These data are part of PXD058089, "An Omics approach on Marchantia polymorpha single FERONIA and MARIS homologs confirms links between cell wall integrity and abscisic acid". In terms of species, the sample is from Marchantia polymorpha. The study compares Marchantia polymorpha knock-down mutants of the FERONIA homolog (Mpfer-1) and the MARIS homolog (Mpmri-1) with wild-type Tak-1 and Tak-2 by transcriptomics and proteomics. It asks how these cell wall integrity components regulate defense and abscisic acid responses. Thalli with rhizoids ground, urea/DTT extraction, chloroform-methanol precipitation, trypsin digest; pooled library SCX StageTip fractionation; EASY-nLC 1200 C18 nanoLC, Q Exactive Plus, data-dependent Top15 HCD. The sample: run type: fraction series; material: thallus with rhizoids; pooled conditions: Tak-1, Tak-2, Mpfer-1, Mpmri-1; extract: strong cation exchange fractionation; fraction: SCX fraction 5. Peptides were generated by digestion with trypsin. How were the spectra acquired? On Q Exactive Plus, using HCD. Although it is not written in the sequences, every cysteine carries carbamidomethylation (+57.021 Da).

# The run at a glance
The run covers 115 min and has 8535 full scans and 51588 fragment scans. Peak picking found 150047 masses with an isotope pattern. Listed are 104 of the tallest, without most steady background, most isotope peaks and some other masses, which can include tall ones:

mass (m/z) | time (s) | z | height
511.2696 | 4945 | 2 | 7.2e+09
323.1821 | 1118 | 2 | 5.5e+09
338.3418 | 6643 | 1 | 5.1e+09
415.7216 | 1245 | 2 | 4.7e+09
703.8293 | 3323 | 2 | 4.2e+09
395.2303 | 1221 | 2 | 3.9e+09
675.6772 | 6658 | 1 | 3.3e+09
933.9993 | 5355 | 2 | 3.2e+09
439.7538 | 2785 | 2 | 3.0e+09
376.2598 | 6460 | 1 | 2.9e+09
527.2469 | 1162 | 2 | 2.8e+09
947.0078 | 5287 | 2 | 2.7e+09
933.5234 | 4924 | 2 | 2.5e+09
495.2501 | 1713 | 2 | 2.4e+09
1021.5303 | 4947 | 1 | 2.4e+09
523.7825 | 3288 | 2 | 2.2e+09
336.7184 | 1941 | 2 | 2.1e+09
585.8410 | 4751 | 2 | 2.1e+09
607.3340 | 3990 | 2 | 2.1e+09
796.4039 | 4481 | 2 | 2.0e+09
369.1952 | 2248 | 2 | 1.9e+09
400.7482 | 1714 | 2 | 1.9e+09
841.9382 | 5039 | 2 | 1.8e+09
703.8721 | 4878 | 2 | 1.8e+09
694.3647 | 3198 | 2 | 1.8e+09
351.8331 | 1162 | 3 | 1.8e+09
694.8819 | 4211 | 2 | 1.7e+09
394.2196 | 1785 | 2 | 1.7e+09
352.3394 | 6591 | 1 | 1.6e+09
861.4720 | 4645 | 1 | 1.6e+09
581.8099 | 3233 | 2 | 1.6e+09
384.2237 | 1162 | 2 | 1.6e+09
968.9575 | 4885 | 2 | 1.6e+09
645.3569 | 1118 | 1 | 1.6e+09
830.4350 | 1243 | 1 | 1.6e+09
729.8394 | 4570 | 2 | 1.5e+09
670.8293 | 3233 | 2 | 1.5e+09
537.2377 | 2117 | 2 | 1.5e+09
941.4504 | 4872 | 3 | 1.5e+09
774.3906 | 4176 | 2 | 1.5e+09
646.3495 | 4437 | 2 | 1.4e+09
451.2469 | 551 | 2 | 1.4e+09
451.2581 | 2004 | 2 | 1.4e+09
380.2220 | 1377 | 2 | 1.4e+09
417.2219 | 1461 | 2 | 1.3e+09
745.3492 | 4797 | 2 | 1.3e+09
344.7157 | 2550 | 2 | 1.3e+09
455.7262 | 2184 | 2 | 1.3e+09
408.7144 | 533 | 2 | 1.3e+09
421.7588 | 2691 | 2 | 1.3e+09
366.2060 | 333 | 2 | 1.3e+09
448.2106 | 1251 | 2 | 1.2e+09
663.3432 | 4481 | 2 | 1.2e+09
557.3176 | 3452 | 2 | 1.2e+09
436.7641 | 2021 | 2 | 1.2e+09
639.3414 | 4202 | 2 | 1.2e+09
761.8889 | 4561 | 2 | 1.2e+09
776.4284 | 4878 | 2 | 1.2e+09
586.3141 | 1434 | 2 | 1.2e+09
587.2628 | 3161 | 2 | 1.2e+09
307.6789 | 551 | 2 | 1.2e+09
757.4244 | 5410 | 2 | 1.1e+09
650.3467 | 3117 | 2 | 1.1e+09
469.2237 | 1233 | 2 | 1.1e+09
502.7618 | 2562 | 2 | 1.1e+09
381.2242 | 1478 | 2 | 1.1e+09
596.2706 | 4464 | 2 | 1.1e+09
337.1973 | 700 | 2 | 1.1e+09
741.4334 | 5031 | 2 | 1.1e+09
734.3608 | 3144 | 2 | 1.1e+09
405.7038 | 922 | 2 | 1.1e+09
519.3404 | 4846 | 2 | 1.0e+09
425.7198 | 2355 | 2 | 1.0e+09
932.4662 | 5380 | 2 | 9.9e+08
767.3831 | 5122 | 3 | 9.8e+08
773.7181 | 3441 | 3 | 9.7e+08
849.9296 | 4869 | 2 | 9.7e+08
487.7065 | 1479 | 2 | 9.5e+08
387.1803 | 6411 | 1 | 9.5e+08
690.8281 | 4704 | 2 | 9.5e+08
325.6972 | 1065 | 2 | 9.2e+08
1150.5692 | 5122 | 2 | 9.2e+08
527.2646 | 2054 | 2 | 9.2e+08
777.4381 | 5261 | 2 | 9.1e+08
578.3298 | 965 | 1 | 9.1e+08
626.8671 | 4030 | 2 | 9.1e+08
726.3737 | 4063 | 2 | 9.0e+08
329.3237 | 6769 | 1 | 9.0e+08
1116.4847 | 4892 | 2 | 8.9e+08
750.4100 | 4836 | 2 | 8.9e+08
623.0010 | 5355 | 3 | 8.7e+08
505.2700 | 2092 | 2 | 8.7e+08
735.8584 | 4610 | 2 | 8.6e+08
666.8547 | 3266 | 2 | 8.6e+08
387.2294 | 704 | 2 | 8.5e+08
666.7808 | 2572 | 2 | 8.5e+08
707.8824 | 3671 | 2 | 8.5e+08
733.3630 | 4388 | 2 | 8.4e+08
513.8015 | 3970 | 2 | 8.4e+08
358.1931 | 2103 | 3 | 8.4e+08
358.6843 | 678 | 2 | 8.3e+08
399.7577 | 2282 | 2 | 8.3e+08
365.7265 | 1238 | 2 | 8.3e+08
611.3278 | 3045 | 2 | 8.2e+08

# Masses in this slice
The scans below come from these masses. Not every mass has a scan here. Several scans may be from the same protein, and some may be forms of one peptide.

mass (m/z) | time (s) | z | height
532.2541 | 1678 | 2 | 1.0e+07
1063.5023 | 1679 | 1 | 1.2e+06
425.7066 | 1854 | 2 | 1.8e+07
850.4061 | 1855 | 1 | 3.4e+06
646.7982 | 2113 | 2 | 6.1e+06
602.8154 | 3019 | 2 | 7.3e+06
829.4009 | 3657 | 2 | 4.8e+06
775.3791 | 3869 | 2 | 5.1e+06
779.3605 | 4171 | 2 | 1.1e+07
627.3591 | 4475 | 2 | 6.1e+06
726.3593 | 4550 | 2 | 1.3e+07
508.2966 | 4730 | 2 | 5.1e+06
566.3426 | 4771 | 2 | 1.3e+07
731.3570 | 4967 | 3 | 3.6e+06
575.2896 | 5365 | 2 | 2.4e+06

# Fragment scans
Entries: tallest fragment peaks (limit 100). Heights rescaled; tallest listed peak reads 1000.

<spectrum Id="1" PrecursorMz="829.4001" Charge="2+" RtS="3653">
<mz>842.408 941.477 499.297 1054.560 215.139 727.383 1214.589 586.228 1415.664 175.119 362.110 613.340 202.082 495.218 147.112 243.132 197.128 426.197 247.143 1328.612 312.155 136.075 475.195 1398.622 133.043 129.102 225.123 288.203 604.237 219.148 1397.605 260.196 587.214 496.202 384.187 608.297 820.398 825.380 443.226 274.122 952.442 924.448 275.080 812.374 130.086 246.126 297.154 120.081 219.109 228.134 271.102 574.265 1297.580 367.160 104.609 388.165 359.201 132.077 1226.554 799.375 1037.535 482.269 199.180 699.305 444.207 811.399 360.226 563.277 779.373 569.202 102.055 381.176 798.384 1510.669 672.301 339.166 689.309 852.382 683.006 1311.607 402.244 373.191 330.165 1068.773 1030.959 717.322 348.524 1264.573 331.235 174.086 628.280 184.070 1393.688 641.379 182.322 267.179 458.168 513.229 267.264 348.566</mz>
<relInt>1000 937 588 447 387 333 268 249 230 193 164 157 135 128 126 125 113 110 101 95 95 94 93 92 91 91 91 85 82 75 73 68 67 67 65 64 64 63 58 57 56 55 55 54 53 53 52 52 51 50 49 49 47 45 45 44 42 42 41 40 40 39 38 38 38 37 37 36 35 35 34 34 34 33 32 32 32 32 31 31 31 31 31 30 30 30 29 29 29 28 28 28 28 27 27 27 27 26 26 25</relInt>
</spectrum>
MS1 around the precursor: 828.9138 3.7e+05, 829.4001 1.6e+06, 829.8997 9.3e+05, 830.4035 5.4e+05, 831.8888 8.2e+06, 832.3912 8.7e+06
Assignment: EISNCLVDNNPNLR (confidence 0.99)
Marked peaks:
- 102.055: a1
- 133.043: immonium C(cam)
- 174.086: SN-CO internal
- 175.119: y1
- 184.070: SN-H2O internal
- 202.082: SN internal
- 215.139: a2
- 225.123: b2-H2O
- 228.134: NL internal
- 243.132: b2
- 246.126: CL-CO internal
- 274.122: CL internal
- 275.080: NC internal
- 288.203: y2
- 312.155: b3-H2O
- 330.165: b3
- 362.110: SNC internal
- 373.191: CLV internal
- 388.165: NCL internal
- 402.244: y3
- 426.197: b4-H2O
- 444.207: b4
- 475.195: ISNC internal
- 482.269: y4-NH3
- 499.297: y4
- 586.228: b5-H2O
- 587.214: b5-NH3
- 604.237: b5
- 613.340: y5
- 699.305: b6-H2O
- 717.322: b6
- 727.383: y6
- 798.384: b7-H2O
- 820.398: prec-H2O++
- 825.380: y7-NH3
- 842.408: y7
- 924.448: y8-NH3
- 941.477: y8
- 1037.535: y9-NH3
- 1054.560: y9
- 1214.589: y10
- 1311.607: y11-NH3
- 1415.664: y12

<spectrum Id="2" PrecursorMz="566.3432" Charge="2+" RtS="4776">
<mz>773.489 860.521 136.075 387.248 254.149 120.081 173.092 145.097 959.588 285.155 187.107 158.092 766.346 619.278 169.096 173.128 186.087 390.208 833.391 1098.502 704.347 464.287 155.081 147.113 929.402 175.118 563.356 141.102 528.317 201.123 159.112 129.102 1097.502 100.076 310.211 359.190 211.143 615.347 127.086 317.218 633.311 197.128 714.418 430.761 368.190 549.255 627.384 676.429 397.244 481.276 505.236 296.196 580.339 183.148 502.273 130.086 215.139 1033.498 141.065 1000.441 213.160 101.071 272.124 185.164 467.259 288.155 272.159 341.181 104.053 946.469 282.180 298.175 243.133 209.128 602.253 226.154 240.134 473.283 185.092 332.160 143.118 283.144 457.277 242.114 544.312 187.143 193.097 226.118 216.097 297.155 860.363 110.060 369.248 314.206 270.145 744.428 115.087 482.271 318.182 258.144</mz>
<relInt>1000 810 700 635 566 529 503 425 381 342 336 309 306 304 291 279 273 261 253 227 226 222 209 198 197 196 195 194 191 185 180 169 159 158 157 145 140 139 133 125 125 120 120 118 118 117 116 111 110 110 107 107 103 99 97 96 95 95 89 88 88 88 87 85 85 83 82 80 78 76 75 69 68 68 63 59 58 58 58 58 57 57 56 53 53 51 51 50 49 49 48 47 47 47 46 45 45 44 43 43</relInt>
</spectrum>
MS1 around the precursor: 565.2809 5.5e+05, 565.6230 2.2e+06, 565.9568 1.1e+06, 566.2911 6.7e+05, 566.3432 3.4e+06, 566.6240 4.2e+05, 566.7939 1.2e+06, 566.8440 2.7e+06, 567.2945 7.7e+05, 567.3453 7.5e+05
Assignment: ATVSPLVFAVK (confidence 0.99)
Marked peaks:
- 120.081: immonium F
- 129.102: y1-H2O
- 130.086: y1-NH3
- 145.097: a2
- 147.113: y1
- 155.081: b2-H2O
- 173.092: b2
- 254.149: b3-H2O
- 270.145: TVS-H2O internal
- 272.159: b3
- 282.180: y5++
- 288.155: TVS internal
- 298.175: SPL internal
- 310.211: PLV internal
- 317.218: y3
- 318.182: VFA internal
- 341.181: b4-H2O
- 359.190: b4
- 387.248: y7++
- 397.244: VSPL internal
- 430.761: y8++
- 457.277: PLVF internal
- 464.287: y4
- 528.317: PLVFA internal
- 563.356: y5
- 627.384: PLVFAV internal
- 676.429: y6
- 773.489: y7
- 860.521: y8
- 959.588: y9
Probable second peptide in the scan: NAVITVPAYFNDSQR/3 at m/z 565.62, with y1 175.118, b2 186.087, b3 285.155, y3 390.208, y4 505.236, y5 619.278, y6 766.346, y7 929.402, y8 1000.441, y9 1097.502

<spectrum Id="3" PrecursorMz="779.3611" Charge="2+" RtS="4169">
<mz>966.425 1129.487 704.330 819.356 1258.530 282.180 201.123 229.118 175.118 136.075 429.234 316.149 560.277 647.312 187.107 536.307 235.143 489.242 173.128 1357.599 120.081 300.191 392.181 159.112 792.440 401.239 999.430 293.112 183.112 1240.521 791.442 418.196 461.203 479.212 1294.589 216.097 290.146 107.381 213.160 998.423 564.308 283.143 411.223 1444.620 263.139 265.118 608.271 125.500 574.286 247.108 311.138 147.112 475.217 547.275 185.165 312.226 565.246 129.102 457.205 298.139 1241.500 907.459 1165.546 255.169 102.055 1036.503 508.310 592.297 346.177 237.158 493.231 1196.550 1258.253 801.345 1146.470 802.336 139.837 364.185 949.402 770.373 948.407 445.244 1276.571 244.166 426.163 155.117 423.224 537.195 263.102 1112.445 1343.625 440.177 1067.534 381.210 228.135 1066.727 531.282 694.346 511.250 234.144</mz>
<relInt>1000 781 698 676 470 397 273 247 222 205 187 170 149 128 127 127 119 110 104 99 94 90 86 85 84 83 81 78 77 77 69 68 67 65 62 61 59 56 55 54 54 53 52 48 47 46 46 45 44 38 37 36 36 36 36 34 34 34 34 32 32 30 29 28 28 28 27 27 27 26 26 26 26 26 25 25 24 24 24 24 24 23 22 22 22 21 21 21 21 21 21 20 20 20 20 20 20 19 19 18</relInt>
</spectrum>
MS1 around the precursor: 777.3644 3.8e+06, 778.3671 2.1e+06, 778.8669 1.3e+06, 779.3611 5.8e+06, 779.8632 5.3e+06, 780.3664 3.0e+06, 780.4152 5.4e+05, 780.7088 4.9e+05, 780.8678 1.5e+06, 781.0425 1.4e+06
Assignment: LSVEYFDGSAAQDR (confidence 0.99)
Marked peaks:
- 102.055: immonium E
- 120.081: immonium F
- 136.075: immonium Y
- 159.112: SV-CO internal
- 173.128: a2
- 175.118: y1
- 183.112: b2-H2O
- 187.107: SV internal
- 201.123: b2
- 216.097: GSA internal
- 229.118: VE internal
- 263.102: FD internal
- 265.118: EY-CO internal
- 282.180: b3-H2O
- 283.143: YF-CO internal
- 290.146: y2
- 293.112: EY internal
- 298.139: SVE-H2O internal
- 300.191: b3
- 311.138: YF internal
- 316.149: SVE internal
- 392.181: VEY internal
- 401.239: a4
- 411.223: b4-H2O
- 426.163: YFD internal
- 429.234: b4
- 440.177: EYF internal
- 479.212: SVEY internal
- 489.242: y4
- 560.277: y5
- 565.246: y10++
- 574.286: b5-H2O
- 592.297: b5
- 647.312: y6
- 704.330: y7
- 801.345: y8-H2O
- 802.336: y8-NH3
- 819.356: y8
- 948.407: y9-H2O
- 949.402: y9-NH3
- 966.425: y9
- 1129.487: y10
- 1240.521: y11-H2O
- 1241.500: y11-NH3
- 1258.530: y11
- 1357.599: y12
- 1444.620: y13

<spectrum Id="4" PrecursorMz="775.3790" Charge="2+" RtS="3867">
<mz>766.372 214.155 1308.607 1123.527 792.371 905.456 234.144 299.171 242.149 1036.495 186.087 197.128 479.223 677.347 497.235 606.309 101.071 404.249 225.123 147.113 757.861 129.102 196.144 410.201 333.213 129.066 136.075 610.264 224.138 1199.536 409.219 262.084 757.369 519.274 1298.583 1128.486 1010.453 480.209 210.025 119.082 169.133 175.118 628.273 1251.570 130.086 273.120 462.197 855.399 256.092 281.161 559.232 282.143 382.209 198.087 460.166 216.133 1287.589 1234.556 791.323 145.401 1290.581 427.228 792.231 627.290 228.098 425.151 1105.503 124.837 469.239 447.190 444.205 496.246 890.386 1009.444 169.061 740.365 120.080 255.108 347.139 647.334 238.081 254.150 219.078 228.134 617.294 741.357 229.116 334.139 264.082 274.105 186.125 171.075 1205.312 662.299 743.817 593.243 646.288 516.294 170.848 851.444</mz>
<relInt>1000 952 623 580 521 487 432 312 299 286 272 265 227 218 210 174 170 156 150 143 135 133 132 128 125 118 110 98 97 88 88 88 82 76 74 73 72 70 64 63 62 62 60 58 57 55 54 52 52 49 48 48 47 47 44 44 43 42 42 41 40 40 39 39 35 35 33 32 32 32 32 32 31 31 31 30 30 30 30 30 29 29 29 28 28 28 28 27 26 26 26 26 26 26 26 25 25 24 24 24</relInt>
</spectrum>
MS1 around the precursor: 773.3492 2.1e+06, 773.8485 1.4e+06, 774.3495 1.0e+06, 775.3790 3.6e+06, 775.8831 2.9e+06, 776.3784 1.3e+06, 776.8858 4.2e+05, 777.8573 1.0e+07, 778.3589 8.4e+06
Assignment: QIGQSMLDASDAVSK (confidence 0.99)
Marked peaks:
- 101.071: a1
- 129.102: y1-H2O
- 130.086: y1-NH3
- 147.113: y1
- 186.087: GQ internal
- 214.155: a2
- 216.133: y2-H2O
- 219.078: SM internal
- 224.138: b2-H2O
- 225.123: b2-NH3
- 229.116: LD internal
- 234.144: y2
- 242.149: b2
- 255.108: GQS-H2O internal
- 256.092: DAS-H2O internal
- 273.120: GQS internal
- 274.105: DAS internal
- 281.161: b3-H2O
- 282.143: b3-NH3
- 299.171: b3
- 333.213: y3
- 347.139: QSM internal
- 404.249: y4
- 409.219: b4-H2O
- 410.201: b4-NH3
- 427.228: b4
- 447.190: SMLD internal
- 496.246: b5-H2O
- 497.235: b5-NH3
- 519.274: y5
- 606.309: y6
- 617.294: y12-H2O++
- 627.290: b6-H2O
- 628.273: b6-NH3
- 646.288: y13-NH3++
- 677.347: y7
- 741.357: b7-NH3
- 766.372: prec-H2O++
- 792.371: y8
- 855.399: b8-H2O
- 905.456: y9
- 1036.495: y10
- 1123.527: y11
- 1128.486: b11-H2O
- 1199.536: b12-H2O
- 1234.556: y12-NH3
- 1308.607: y13

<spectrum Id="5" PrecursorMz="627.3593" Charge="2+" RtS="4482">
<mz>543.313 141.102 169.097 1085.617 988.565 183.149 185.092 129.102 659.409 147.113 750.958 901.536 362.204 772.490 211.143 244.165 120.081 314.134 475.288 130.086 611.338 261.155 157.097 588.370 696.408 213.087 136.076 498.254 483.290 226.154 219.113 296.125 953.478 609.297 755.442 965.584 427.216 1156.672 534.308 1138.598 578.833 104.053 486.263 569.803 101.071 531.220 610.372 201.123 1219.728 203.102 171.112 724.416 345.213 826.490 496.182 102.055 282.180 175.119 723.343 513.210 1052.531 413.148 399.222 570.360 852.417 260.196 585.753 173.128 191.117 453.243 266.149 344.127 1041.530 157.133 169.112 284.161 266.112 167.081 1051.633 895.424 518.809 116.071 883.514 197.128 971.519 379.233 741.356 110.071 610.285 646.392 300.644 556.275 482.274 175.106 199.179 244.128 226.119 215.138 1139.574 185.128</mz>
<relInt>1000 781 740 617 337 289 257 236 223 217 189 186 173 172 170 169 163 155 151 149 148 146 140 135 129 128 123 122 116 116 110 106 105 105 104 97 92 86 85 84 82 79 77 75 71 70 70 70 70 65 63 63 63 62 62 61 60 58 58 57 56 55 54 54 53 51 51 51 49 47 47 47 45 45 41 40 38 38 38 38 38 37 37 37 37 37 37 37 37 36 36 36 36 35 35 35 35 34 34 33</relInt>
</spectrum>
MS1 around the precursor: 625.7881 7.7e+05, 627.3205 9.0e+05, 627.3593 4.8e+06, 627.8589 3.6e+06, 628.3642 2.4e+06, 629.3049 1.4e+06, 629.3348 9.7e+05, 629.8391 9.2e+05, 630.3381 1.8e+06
Assignment: PAPSELALLTNK (confidence 0.99)
Marked peaks:
- 102.055: immonium E
- 129.102: y1-H2O
- 130.086: y1-NH3
- 141.102: a2
- 147.113: y1
- 157.097: PS-CO internal
- 157.133: LA-CO internal
- 167.081: PS-H2O internal
- 169.097: b2
- 185.092: PS internal
- 185.128: LA internal
- 197.128: LT-H2O internal
- 215.138: LT internal
- 244.128: y2-NH3
- 261.155: y2
- 266.149: b3
- 296.125: PSE-H2O internal
- 314.134: PSE internal
- 362.204: y3
- 427.216: PSEL internal
- 475.288: y4
- 498.254: PSELA internal
- 534.308: y10-H2O++
- 543.313: y10++
- 570.360: y5-H2O
- 578.833: y11++
- 588.370: y5
- 611.338: PSELAL internal
- 659.409: y6
- 772.490: y7
- 883.514: y8-H2O
- 901.536: y8
- 988.565: y9
- 1085.617: y10

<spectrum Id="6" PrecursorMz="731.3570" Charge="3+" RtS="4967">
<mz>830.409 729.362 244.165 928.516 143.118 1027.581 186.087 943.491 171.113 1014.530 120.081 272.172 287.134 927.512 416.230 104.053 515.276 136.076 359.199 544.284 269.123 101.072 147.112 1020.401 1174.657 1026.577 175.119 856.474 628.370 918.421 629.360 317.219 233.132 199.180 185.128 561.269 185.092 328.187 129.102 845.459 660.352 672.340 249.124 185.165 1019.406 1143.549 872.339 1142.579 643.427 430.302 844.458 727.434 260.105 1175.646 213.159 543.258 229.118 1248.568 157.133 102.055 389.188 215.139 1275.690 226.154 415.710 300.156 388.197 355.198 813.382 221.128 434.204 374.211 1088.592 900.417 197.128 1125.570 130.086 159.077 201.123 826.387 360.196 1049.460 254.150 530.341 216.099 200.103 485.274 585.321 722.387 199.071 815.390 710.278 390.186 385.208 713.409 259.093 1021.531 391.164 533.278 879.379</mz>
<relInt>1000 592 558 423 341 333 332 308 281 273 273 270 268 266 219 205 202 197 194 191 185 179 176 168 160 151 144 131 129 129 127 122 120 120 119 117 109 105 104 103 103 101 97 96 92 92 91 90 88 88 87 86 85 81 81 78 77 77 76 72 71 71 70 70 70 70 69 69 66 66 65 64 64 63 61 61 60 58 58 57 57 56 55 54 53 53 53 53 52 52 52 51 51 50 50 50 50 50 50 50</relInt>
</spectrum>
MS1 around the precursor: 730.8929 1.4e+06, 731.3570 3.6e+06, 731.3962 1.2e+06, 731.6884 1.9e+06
Assignment: AVTTGMVEEMQAITGQQGSPR isolated at M+1 (confidence 0.99)
Marked peaks:
- 101.072: immonium Q
- 102.055: immonium E
- 104.053: immonium M
- 143.118: a2
- 157.133: AI-CO internal
- 159.077: TG internal
- 171.113: b2
- 175.119: y1
- 185.092: SP internal
- 185.128: AI internal
- 186.087: GQ internal
- 197.128: IT-H2O internal
- 200.103: y4-NH3++
- 201.123: VT internal
- 215.139: IT internal
- 229.118: VE internal
- 244.165: a3
- 254.150: b3-H2O
- 259.093: EE internal
- 260.105: MQ internal
- 269.123: TGQ-H2O internal
- 272.172: y2
- 287.134: TGQ internal
- 355.198: b4-H2O
- 359.199: y3
- 391.164: TTGM internal
- 415.710: y8++
- 416.230: y4
- 533.278: a6
- 543.258: b6-H2O
- 544.284: y5
- 561.269: b6
- 672.340: y6
- 729.362: y7
- 813.382: y8-NH3
- 830.409: y8
- 900.417: b9-H2O
- 918.421: b9
- 943.491: y9
- 1014.530: y10
- 1049.460: b10
- 1125.570: y11-NH3
- 1142.579: y11
- 1248.568: b12

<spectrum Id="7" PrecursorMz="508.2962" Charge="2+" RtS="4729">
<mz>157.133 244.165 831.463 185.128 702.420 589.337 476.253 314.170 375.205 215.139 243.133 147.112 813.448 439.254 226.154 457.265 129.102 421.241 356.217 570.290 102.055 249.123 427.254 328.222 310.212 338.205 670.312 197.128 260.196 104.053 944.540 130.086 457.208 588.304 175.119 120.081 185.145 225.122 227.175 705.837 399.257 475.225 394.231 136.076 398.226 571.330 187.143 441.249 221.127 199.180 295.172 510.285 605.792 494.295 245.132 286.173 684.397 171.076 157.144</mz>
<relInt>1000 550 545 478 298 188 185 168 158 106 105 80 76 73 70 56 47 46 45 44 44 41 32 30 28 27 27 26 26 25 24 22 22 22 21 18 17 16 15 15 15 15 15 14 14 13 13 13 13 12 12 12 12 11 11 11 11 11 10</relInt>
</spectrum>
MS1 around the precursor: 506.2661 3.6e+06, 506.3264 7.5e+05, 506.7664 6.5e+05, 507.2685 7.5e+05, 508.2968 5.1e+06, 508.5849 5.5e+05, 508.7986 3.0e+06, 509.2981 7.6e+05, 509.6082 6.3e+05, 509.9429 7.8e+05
Assignment: ALELLTMPK (confidence 0.99)
Marked peaks:
- 102.055: immonium E
- 104.053: immonium M
- 129.102: y1-H2O
- 130.086: y1-NH3
- 147.112: y1
- 157.133: a2
- 185.128: b2
- 187.143: LT-CO internal
- 197.128: LT-H2O internal
- 199.180: LL-CO internal
- 215.139: LT internal
- 225.122: LE-H2O internal
- 226.154: y2-H2O
- 227.175: LL internal
- 243.133: LE internal
- 244.165: y2
- 286.173: a3
- 295.172: y5++
- 310.212: LLT-H2O internal
- 314.170: b3
- 328.222: LLT internal
- 338.205: LEL-H2O internal
- 356.217: LEL internal
- 375.205: y3
- 399.257: a4
- 427.254: b4
- 457.265: ELLT internal
- 476.253: y4
- 571.330: y5-H2O
- 589.337: y5
- 702.420: y6
- 813.448: y7-H2O
- 831.463: y7
- 944.540: y8

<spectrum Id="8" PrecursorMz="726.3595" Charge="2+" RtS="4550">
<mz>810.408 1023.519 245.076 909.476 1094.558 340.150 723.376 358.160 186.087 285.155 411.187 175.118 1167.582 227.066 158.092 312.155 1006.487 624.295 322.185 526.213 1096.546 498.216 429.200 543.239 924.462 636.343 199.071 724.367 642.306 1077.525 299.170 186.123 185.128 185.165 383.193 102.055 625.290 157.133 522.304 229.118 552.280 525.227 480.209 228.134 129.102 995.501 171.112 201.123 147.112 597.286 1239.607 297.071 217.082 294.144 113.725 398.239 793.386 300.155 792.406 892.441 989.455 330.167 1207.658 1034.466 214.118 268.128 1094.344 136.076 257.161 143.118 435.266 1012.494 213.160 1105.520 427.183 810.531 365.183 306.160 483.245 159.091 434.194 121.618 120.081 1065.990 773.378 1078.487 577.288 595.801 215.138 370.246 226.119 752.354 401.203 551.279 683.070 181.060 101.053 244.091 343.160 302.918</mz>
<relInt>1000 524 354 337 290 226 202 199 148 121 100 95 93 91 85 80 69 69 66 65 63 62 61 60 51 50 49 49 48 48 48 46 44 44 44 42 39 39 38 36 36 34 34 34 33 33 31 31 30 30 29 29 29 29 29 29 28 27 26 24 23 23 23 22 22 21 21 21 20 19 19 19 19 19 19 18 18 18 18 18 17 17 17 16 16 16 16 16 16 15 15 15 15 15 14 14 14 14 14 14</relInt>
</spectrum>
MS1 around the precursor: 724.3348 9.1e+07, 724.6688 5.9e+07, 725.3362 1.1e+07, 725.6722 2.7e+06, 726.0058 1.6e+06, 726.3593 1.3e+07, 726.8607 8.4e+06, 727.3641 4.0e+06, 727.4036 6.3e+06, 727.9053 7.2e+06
Assignment: EDLANVSSNSLFR (confidence 0.99)
Marked peaks:
- 102.055: a1
- 120.081: immonium F
- 157.133: LA-CO internal
- 158.092: y1-NH3
- 175.118: y1
- 185.128: LA internal
- 186.123: NV-CO internal
- 201.123: SL internal
- 214.118: NV internal
- 217.082: a2
- 227.066: b2-H2O
- 229.118: DL internal
- 245.076: b2
- 299.170: LAN internal
- 300.155: DLA internal
- 322.185: y2
- 330.167: a3
- 340.150: b3-H2O
- 358.160: b3
- 398.239: LANV internal
- 401.203: a4
- 411.187: b4-H2O
- 429.200: b4
- 435.266: y3
- 522.304: y4
- 525.227: b5-H2O
- 526.213: b5-NH3
- 543.239: b5
- 624.295: b6-H2O
- 625.290: b6-NH3
- 636.343: y5
- 642.306: b6
- 723.376: y6
- 792.406: y7-H2O
- 793.386: y7-NH3
- 810.408: y7
- 892.441: y8-NH3
- 909.476: y8
- 1006.487: y9-NH3
- 1023.519: y9
- 1077.525: y10-NH3
- 1094.558: y10
Probable second peptide in the scan: NAVATASIFTAEEK/2 at m/z 726.37, with y1 147.112, b2 186.087, b3 285.155, y8 924.462, y9 995.501, y10 1096.546, y11 1167.582

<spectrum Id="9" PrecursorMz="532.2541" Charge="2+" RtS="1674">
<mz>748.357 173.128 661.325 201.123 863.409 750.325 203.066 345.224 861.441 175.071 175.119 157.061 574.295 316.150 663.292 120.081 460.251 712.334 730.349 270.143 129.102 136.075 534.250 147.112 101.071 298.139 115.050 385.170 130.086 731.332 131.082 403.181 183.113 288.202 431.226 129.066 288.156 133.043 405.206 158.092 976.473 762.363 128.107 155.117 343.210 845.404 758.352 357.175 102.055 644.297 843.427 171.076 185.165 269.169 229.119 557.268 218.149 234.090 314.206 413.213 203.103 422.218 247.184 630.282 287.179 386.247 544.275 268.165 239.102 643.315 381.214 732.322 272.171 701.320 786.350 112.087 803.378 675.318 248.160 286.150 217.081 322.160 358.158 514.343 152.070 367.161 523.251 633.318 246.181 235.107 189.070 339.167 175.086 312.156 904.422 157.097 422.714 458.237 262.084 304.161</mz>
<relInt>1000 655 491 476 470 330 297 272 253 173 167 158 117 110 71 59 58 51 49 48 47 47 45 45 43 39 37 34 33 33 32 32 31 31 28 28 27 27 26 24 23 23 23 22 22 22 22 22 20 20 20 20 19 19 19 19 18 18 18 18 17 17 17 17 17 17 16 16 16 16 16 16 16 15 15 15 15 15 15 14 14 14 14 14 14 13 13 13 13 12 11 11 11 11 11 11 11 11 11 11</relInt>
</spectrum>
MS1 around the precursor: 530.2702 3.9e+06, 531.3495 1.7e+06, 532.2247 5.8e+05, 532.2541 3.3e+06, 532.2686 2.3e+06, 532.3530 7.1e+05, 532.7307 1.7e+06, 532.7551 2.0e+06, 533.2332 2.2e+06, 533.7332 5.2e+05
Assignment: SDLSSNDGLR (confidence 0.99)
Marked peaks:
- 112.087: immonium R-NH3
- 158.092: y1-NH3
- 173.128: LS-CO internal
- 175.071: a2
- 175.119: y1
- 183.113: LS-H2O internal
- 201.123: LS internal
- 203.066: b2
- 229.119: DL internal
- 288.156: a3
- 288.202: y2
- 298.139: b3-H2O
- 316.150: b3
- 322.160: y6-H2O++
- 345.224: y3
- 385.170: b4-H2O
- 403.181: b4
- 422.218: y8-H2O++
- 422.714: y8-NH3++
- 431.226: y8++
- 460.251: y4
- 523.251: prec-H2O++
- 557.268: y5-NH3
- 574.295: y5
- 643.315: y6-H2O
- 644.297: y6-NH3
- 661.325: y6
- 730.349: y7-H2O
- 731.332: y7-NH3
- 748.357: y7
- 843.427: y8-H2O
- 861.441: y8
- 976.473: y9
Probable second peptide in the scan: CTQMYYAK/2 at m/z 532.73, with y1 147.112, y2 218.149, b2 262.084, y3 381.214, y4 544.275, y5 675.318, y6 803.378, y7 904.422

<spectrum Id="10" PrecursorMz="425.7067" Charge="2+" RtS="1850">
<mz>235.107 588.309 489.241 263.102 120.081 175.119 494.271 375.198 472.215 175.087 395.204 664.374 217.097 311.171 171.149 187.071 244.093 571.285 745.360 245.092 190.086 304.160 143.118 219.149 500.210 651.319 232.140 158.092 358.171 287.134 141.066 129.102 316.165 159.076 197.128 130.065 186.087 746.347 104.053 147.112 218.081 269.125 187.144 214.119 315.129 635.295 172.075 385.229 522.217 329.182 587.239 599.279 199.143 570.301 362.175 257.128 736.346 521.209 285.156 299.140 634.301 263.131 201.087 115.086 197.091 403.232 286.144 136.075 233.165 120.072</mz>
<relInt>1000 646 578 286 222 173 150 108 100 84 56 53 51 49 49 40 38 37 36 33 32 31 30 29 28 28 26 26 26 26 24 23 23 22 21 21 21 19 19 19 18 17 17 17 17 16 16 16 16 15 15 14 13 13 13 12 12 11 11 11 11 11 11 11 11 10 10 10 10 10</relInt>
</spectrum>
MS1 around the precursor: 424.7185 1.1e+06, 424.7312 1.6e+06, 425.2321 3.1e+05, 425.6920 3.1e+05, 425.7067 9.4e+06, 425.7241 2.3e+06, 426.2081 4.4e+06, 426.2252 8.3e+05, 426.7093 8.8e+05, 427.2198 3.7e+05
Assignment: DFVNAER (confidence 0.99)
Marked peaks:
- 120.081: immonium F
- 158.092: y1-NH3
- 175.119: y1
- 186.087: NA internal
- 201.087: AE internal
- 214.119: VN internal
- 235.107: a2
- 245.092: b2-H2O
- 263.102: b2
- 285.156: VNA internal
- 286.144: y5-NH3++
- 287.134: y2-NH3
- 304.160: y2
- 315.129: NAE internal
- 358.171: y3-NH3
- 375.198: y3
- 472.215: y4-NH3
- 489.241: y4
- 570.301: y5-H2O
- 571.285: y5-NH3
- 588.309: y5
Probable second peptide in the scan: ADGIVYGR/2 at m/z 425.72, with b2 187.071, y2 232.140, b3 244.093, y3 395.204, y4 494.271, y6 664.374

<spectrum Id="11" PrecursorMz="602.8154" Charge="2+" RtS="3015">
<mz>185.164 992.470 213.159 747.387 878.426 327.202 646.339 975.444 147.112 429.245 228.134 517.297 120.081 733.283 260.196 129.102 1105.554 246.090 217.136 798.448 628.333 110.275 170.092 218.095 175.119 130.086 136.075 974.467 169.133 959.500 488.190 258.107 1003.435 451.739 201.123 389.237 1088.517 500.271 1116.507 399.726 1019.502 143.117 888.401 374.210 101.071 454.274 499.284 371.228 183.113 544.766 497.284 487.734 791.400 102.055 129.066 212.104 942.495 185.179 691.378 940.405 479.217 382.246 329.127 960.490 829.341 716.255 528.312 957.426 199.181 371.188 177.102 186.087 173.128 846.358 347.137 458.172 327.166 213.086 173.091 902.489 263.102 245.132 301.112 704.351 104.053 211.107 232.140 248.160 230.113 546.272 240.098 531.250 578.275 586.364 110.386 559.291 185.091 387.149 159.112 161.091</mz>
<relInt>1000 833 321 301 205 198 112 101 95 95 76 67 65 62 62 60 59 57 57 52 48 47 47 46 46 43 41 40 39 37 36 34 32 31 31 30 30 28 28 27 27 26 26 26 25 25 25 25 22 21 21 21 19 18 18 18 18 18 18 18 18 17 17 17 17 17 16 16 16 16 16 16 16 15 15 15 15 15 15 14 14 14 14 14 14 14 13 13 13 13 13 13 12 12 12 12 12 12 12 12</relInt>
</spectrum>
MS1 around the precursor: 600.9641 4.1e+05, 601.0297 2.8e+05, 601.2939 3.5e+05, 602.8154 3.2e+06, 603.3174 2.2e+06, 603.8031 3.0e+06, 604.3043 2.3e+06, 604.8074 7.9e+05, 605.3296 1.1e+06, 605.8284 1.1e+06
Assignment: VINMTEQELK (confidence 0.99)
Marked peaks:
- 101.071: immonium Q
- 102.055: immonium E
- 104.053: immonium M
- 129.102: y1-H2O
- 130.086: y1-NH3
- 147.112: y1
- 185.164: a2
- 213.159: b2
- 218.095: NM-CO internal
- 228.134: IN internal
- 230.113: EQ-CO internal
- 240.098: EQ-H2O internal
- 246.090: NM internal
- 258.107: EQ internal
- 260.196: y2
- 327.202: b3
- 329.127: NMT-H2O internal
- 347.137: NMT internal
- 371.228: y3-H2O
- 387.149: EQE internal
- 389.237: y3
- 487.734: y8-H2O++
- 499.284: y4-H2O
- 500.271: y4-NH3
- 517.297: y4
- 544.766: y9-NH3++
- 559.291: b5
- 628.333: y5-H2O
- 646.339: y5
- 747.387: y6
- 878.426: y7
- 974.467: y8-H2O
- 975.444: y8-NH3
- 992.470: y8
- 1088.517: y9-NH3
- 1105.554: y9

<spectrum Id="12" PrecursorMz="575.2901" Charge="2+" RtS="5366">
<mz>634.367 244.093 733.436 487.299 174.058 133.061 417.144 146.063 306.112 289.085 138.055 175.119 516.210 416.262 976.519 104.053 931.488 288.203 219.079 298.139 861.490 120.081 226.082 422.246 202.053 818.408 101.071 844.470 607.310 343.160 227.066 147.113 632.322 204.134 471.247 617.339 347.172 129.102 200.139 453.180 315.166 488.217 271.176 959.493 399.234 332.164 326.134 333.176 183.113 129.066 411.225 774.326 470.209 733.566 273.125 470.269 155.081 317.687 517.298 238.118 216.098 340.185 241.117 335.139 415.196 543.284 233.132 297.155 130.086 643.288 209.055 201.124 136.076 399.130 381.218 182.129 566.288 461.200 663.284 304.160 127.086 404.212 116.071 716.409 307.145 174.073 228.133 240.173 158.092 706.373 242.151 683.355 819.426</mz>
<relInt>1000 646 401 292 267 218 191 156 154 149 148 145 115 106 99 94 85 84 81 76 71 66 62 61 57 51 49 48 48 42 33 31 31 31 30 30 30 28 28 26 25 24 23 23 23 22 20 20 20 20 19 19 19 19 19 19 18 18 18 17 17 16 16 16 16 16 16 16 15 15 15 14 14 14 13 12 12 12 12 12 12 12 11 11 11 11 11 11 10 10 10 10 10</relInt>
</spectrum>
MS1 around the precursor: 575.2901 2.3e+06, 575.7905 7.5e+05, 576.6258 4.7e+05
Assignment: (+42.01)-MDQVFAQIR (confidence 0.99)
Marked peaks:
- 101.071: immonium Q
- 104.053: immonium M
- 120.081: immonium F
- 146.063: a1
- 158.092: y1-NH3
- 174.058: b1
- 175.119: y1
- 200.139: QV-CO internal
- 216.098: DQ-CO internal
- 228.133: QV internal
- 242.151: QI internal
- 244.093: DQ internal
- 271.176: y2-NH3
- 288.203: y2
- 289.085: b2
- 317.687: y5++
- 343.160: DQV internal
- 347.172: FAQ internal
- 399.130: b3-H2O
- 399.234: y3-NH3
- 416.262: y3
- 417.144: b3
- 470.269: y4-NH3
- 487.299: y4
- 488.217: a4
- 516.210: b4
- 566.288: prec-H2O++
- 617.339: y5-NH3
- 634.367: y5
- 663.284: b5
- 716.409: y6-NH3
- 733.436: y6
- 844.470: y7-NH3
- 861.490: y7
- 959.493: y8-NH3
- 976.519: y8

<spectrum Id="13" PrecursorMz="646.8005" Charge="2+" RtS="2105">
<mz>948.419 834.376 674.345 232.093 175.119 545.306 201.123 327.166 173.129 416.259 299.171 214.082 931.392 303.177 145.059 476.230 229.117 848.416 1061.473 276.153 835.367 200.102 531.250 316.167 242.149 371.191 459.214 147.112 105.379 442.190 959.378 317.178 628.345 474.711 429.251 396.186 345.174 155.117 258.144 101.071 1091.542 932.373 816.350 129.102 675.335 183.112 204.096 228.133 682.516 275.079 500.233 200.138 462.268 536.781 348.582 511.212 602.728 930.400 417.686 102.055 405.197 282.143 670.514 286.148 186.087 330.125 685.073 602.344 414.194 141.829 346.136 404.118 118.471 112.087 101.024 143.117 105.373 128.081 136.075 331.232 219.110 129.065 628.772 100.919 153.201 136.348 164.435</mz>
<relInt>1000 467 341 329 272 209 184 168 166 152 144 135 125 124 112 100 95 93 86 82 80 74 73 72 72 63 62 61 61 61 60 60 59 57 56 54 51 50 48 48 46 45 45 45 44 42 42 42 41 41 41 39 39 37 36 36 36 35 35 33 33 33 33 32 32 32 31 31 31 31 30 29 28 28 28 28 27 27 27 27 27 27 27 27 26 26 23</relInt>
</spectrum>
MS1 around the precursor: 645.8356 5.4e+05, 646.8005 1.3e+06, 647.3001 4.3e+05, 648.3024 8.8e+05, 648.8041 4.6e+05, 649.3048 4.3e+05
Assignment: SGSINCEELQR (confidence 0.99)
Marked peaks:
- 101.071: immonium Q
- 102.055: immonium E
- 112.087: immonium R-NH3
- 145.059: b2
- 173.129: SI-CO internal
- 175.119: y1
- 183.112: SI-H2O internal
- 200.138: IN-CO internal
- 201.123: SI internal
- 204.096: a3
- 214.082: b3-H2O
- 228.133: IN internal
- 232.093: b3
- 242.149: LQ internal
- 258.144: GSI internal
- 275.079: NC internal
- 286.148: y2-NH3
- 303.177: y2
- 317.178: a4
- 327.166: b4-H2O
- 345.174: b4
- 371.191: ELQ internal
- 404.118: NCE internal
- 416.259: y3
- 417.686: y6++
- 442.190: b5-NH3
- 459.214: b5
- 474.711: y7++
- 500.233: EELQ internal
- 531.250: y8++
- 545.306: y4
- 674.345: y5
- 834.376: y6
- 930.400: y7-H2O
- 931.392: y7-NH3
- 948.419: y7

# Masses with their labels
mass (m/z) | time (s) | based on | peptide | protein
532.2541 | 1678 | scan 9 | SDLSSNDGLR | Uncharacterized protein (A0AAF6BDF8)
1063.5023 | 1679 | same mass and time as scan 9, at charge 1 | SDLSSNDGLR | Uncharacterized protein (A0AAF6BDF8)
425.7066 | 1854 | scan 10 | DFVNAER | Uncharacterized protein (A0AAF6BDF8)
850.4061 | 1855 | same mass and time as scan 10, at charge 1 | DFVNAER | Uncharacterized protein (A0AAF6BDF8)
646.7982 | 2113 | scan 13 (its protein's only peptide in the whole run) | SGSINCEELQR | EF-hand domain-containing protein (A0AAF6BHW4) (rests on one peptide)
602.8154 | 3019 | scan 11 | VINMTEQELK | Uncharacterized protein (A0AAF6BDF8)
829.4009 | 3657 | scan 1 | EISNCLVDNNPNLR | Uncharacterized protein (A0AAF6BDF8)
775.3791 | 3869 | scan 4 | QIGQSMLDASDAVSK | Uncharacterized protein (A0AAF6BDF8)
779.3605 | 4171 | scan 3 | LSVEYFDGSAAQDR | Uncharacterized protein (A0AAF6BDF8)
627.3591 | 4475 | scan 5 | PAPSELALLTNK | Uncharacterized protein (A0AAF6BDF8)
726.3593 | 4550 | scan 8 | EDLANVSSNSLFR | Uncharacterized protein (A0AAF6BDF8)
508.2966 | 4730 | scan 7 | ALELLTMPK | Uncharacterized protein (A0AAF6BDF8)
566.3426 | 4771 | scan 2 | ATVSPLVFAVK | Uncharacterized protein (A0AAF6BDF8)
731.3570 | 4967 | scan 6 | AVTTGMVEEMQAITGQQGSPR isolated at M+1 | Uncharacterized protein (A0AAF6BDF8)
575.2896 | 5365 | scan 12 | (+42.01)-MDQVFAQIR | Uncharacterized protein (A0AAF6BDF8)

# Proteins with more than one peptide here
- Scans 1, 2, 3, 4, 5, 6, 7, 8, 9, 10, 11 and 12: 12 peptides of Uncharacterized protein (Mp_5g00410, A0AAF6BDF8). These scans cover residues 1-19, 119-132, 168-182, 250-281, 288-294, 442-454, 716-729, 745-756, 800-809 and 1082-1090 of its 1152 residues.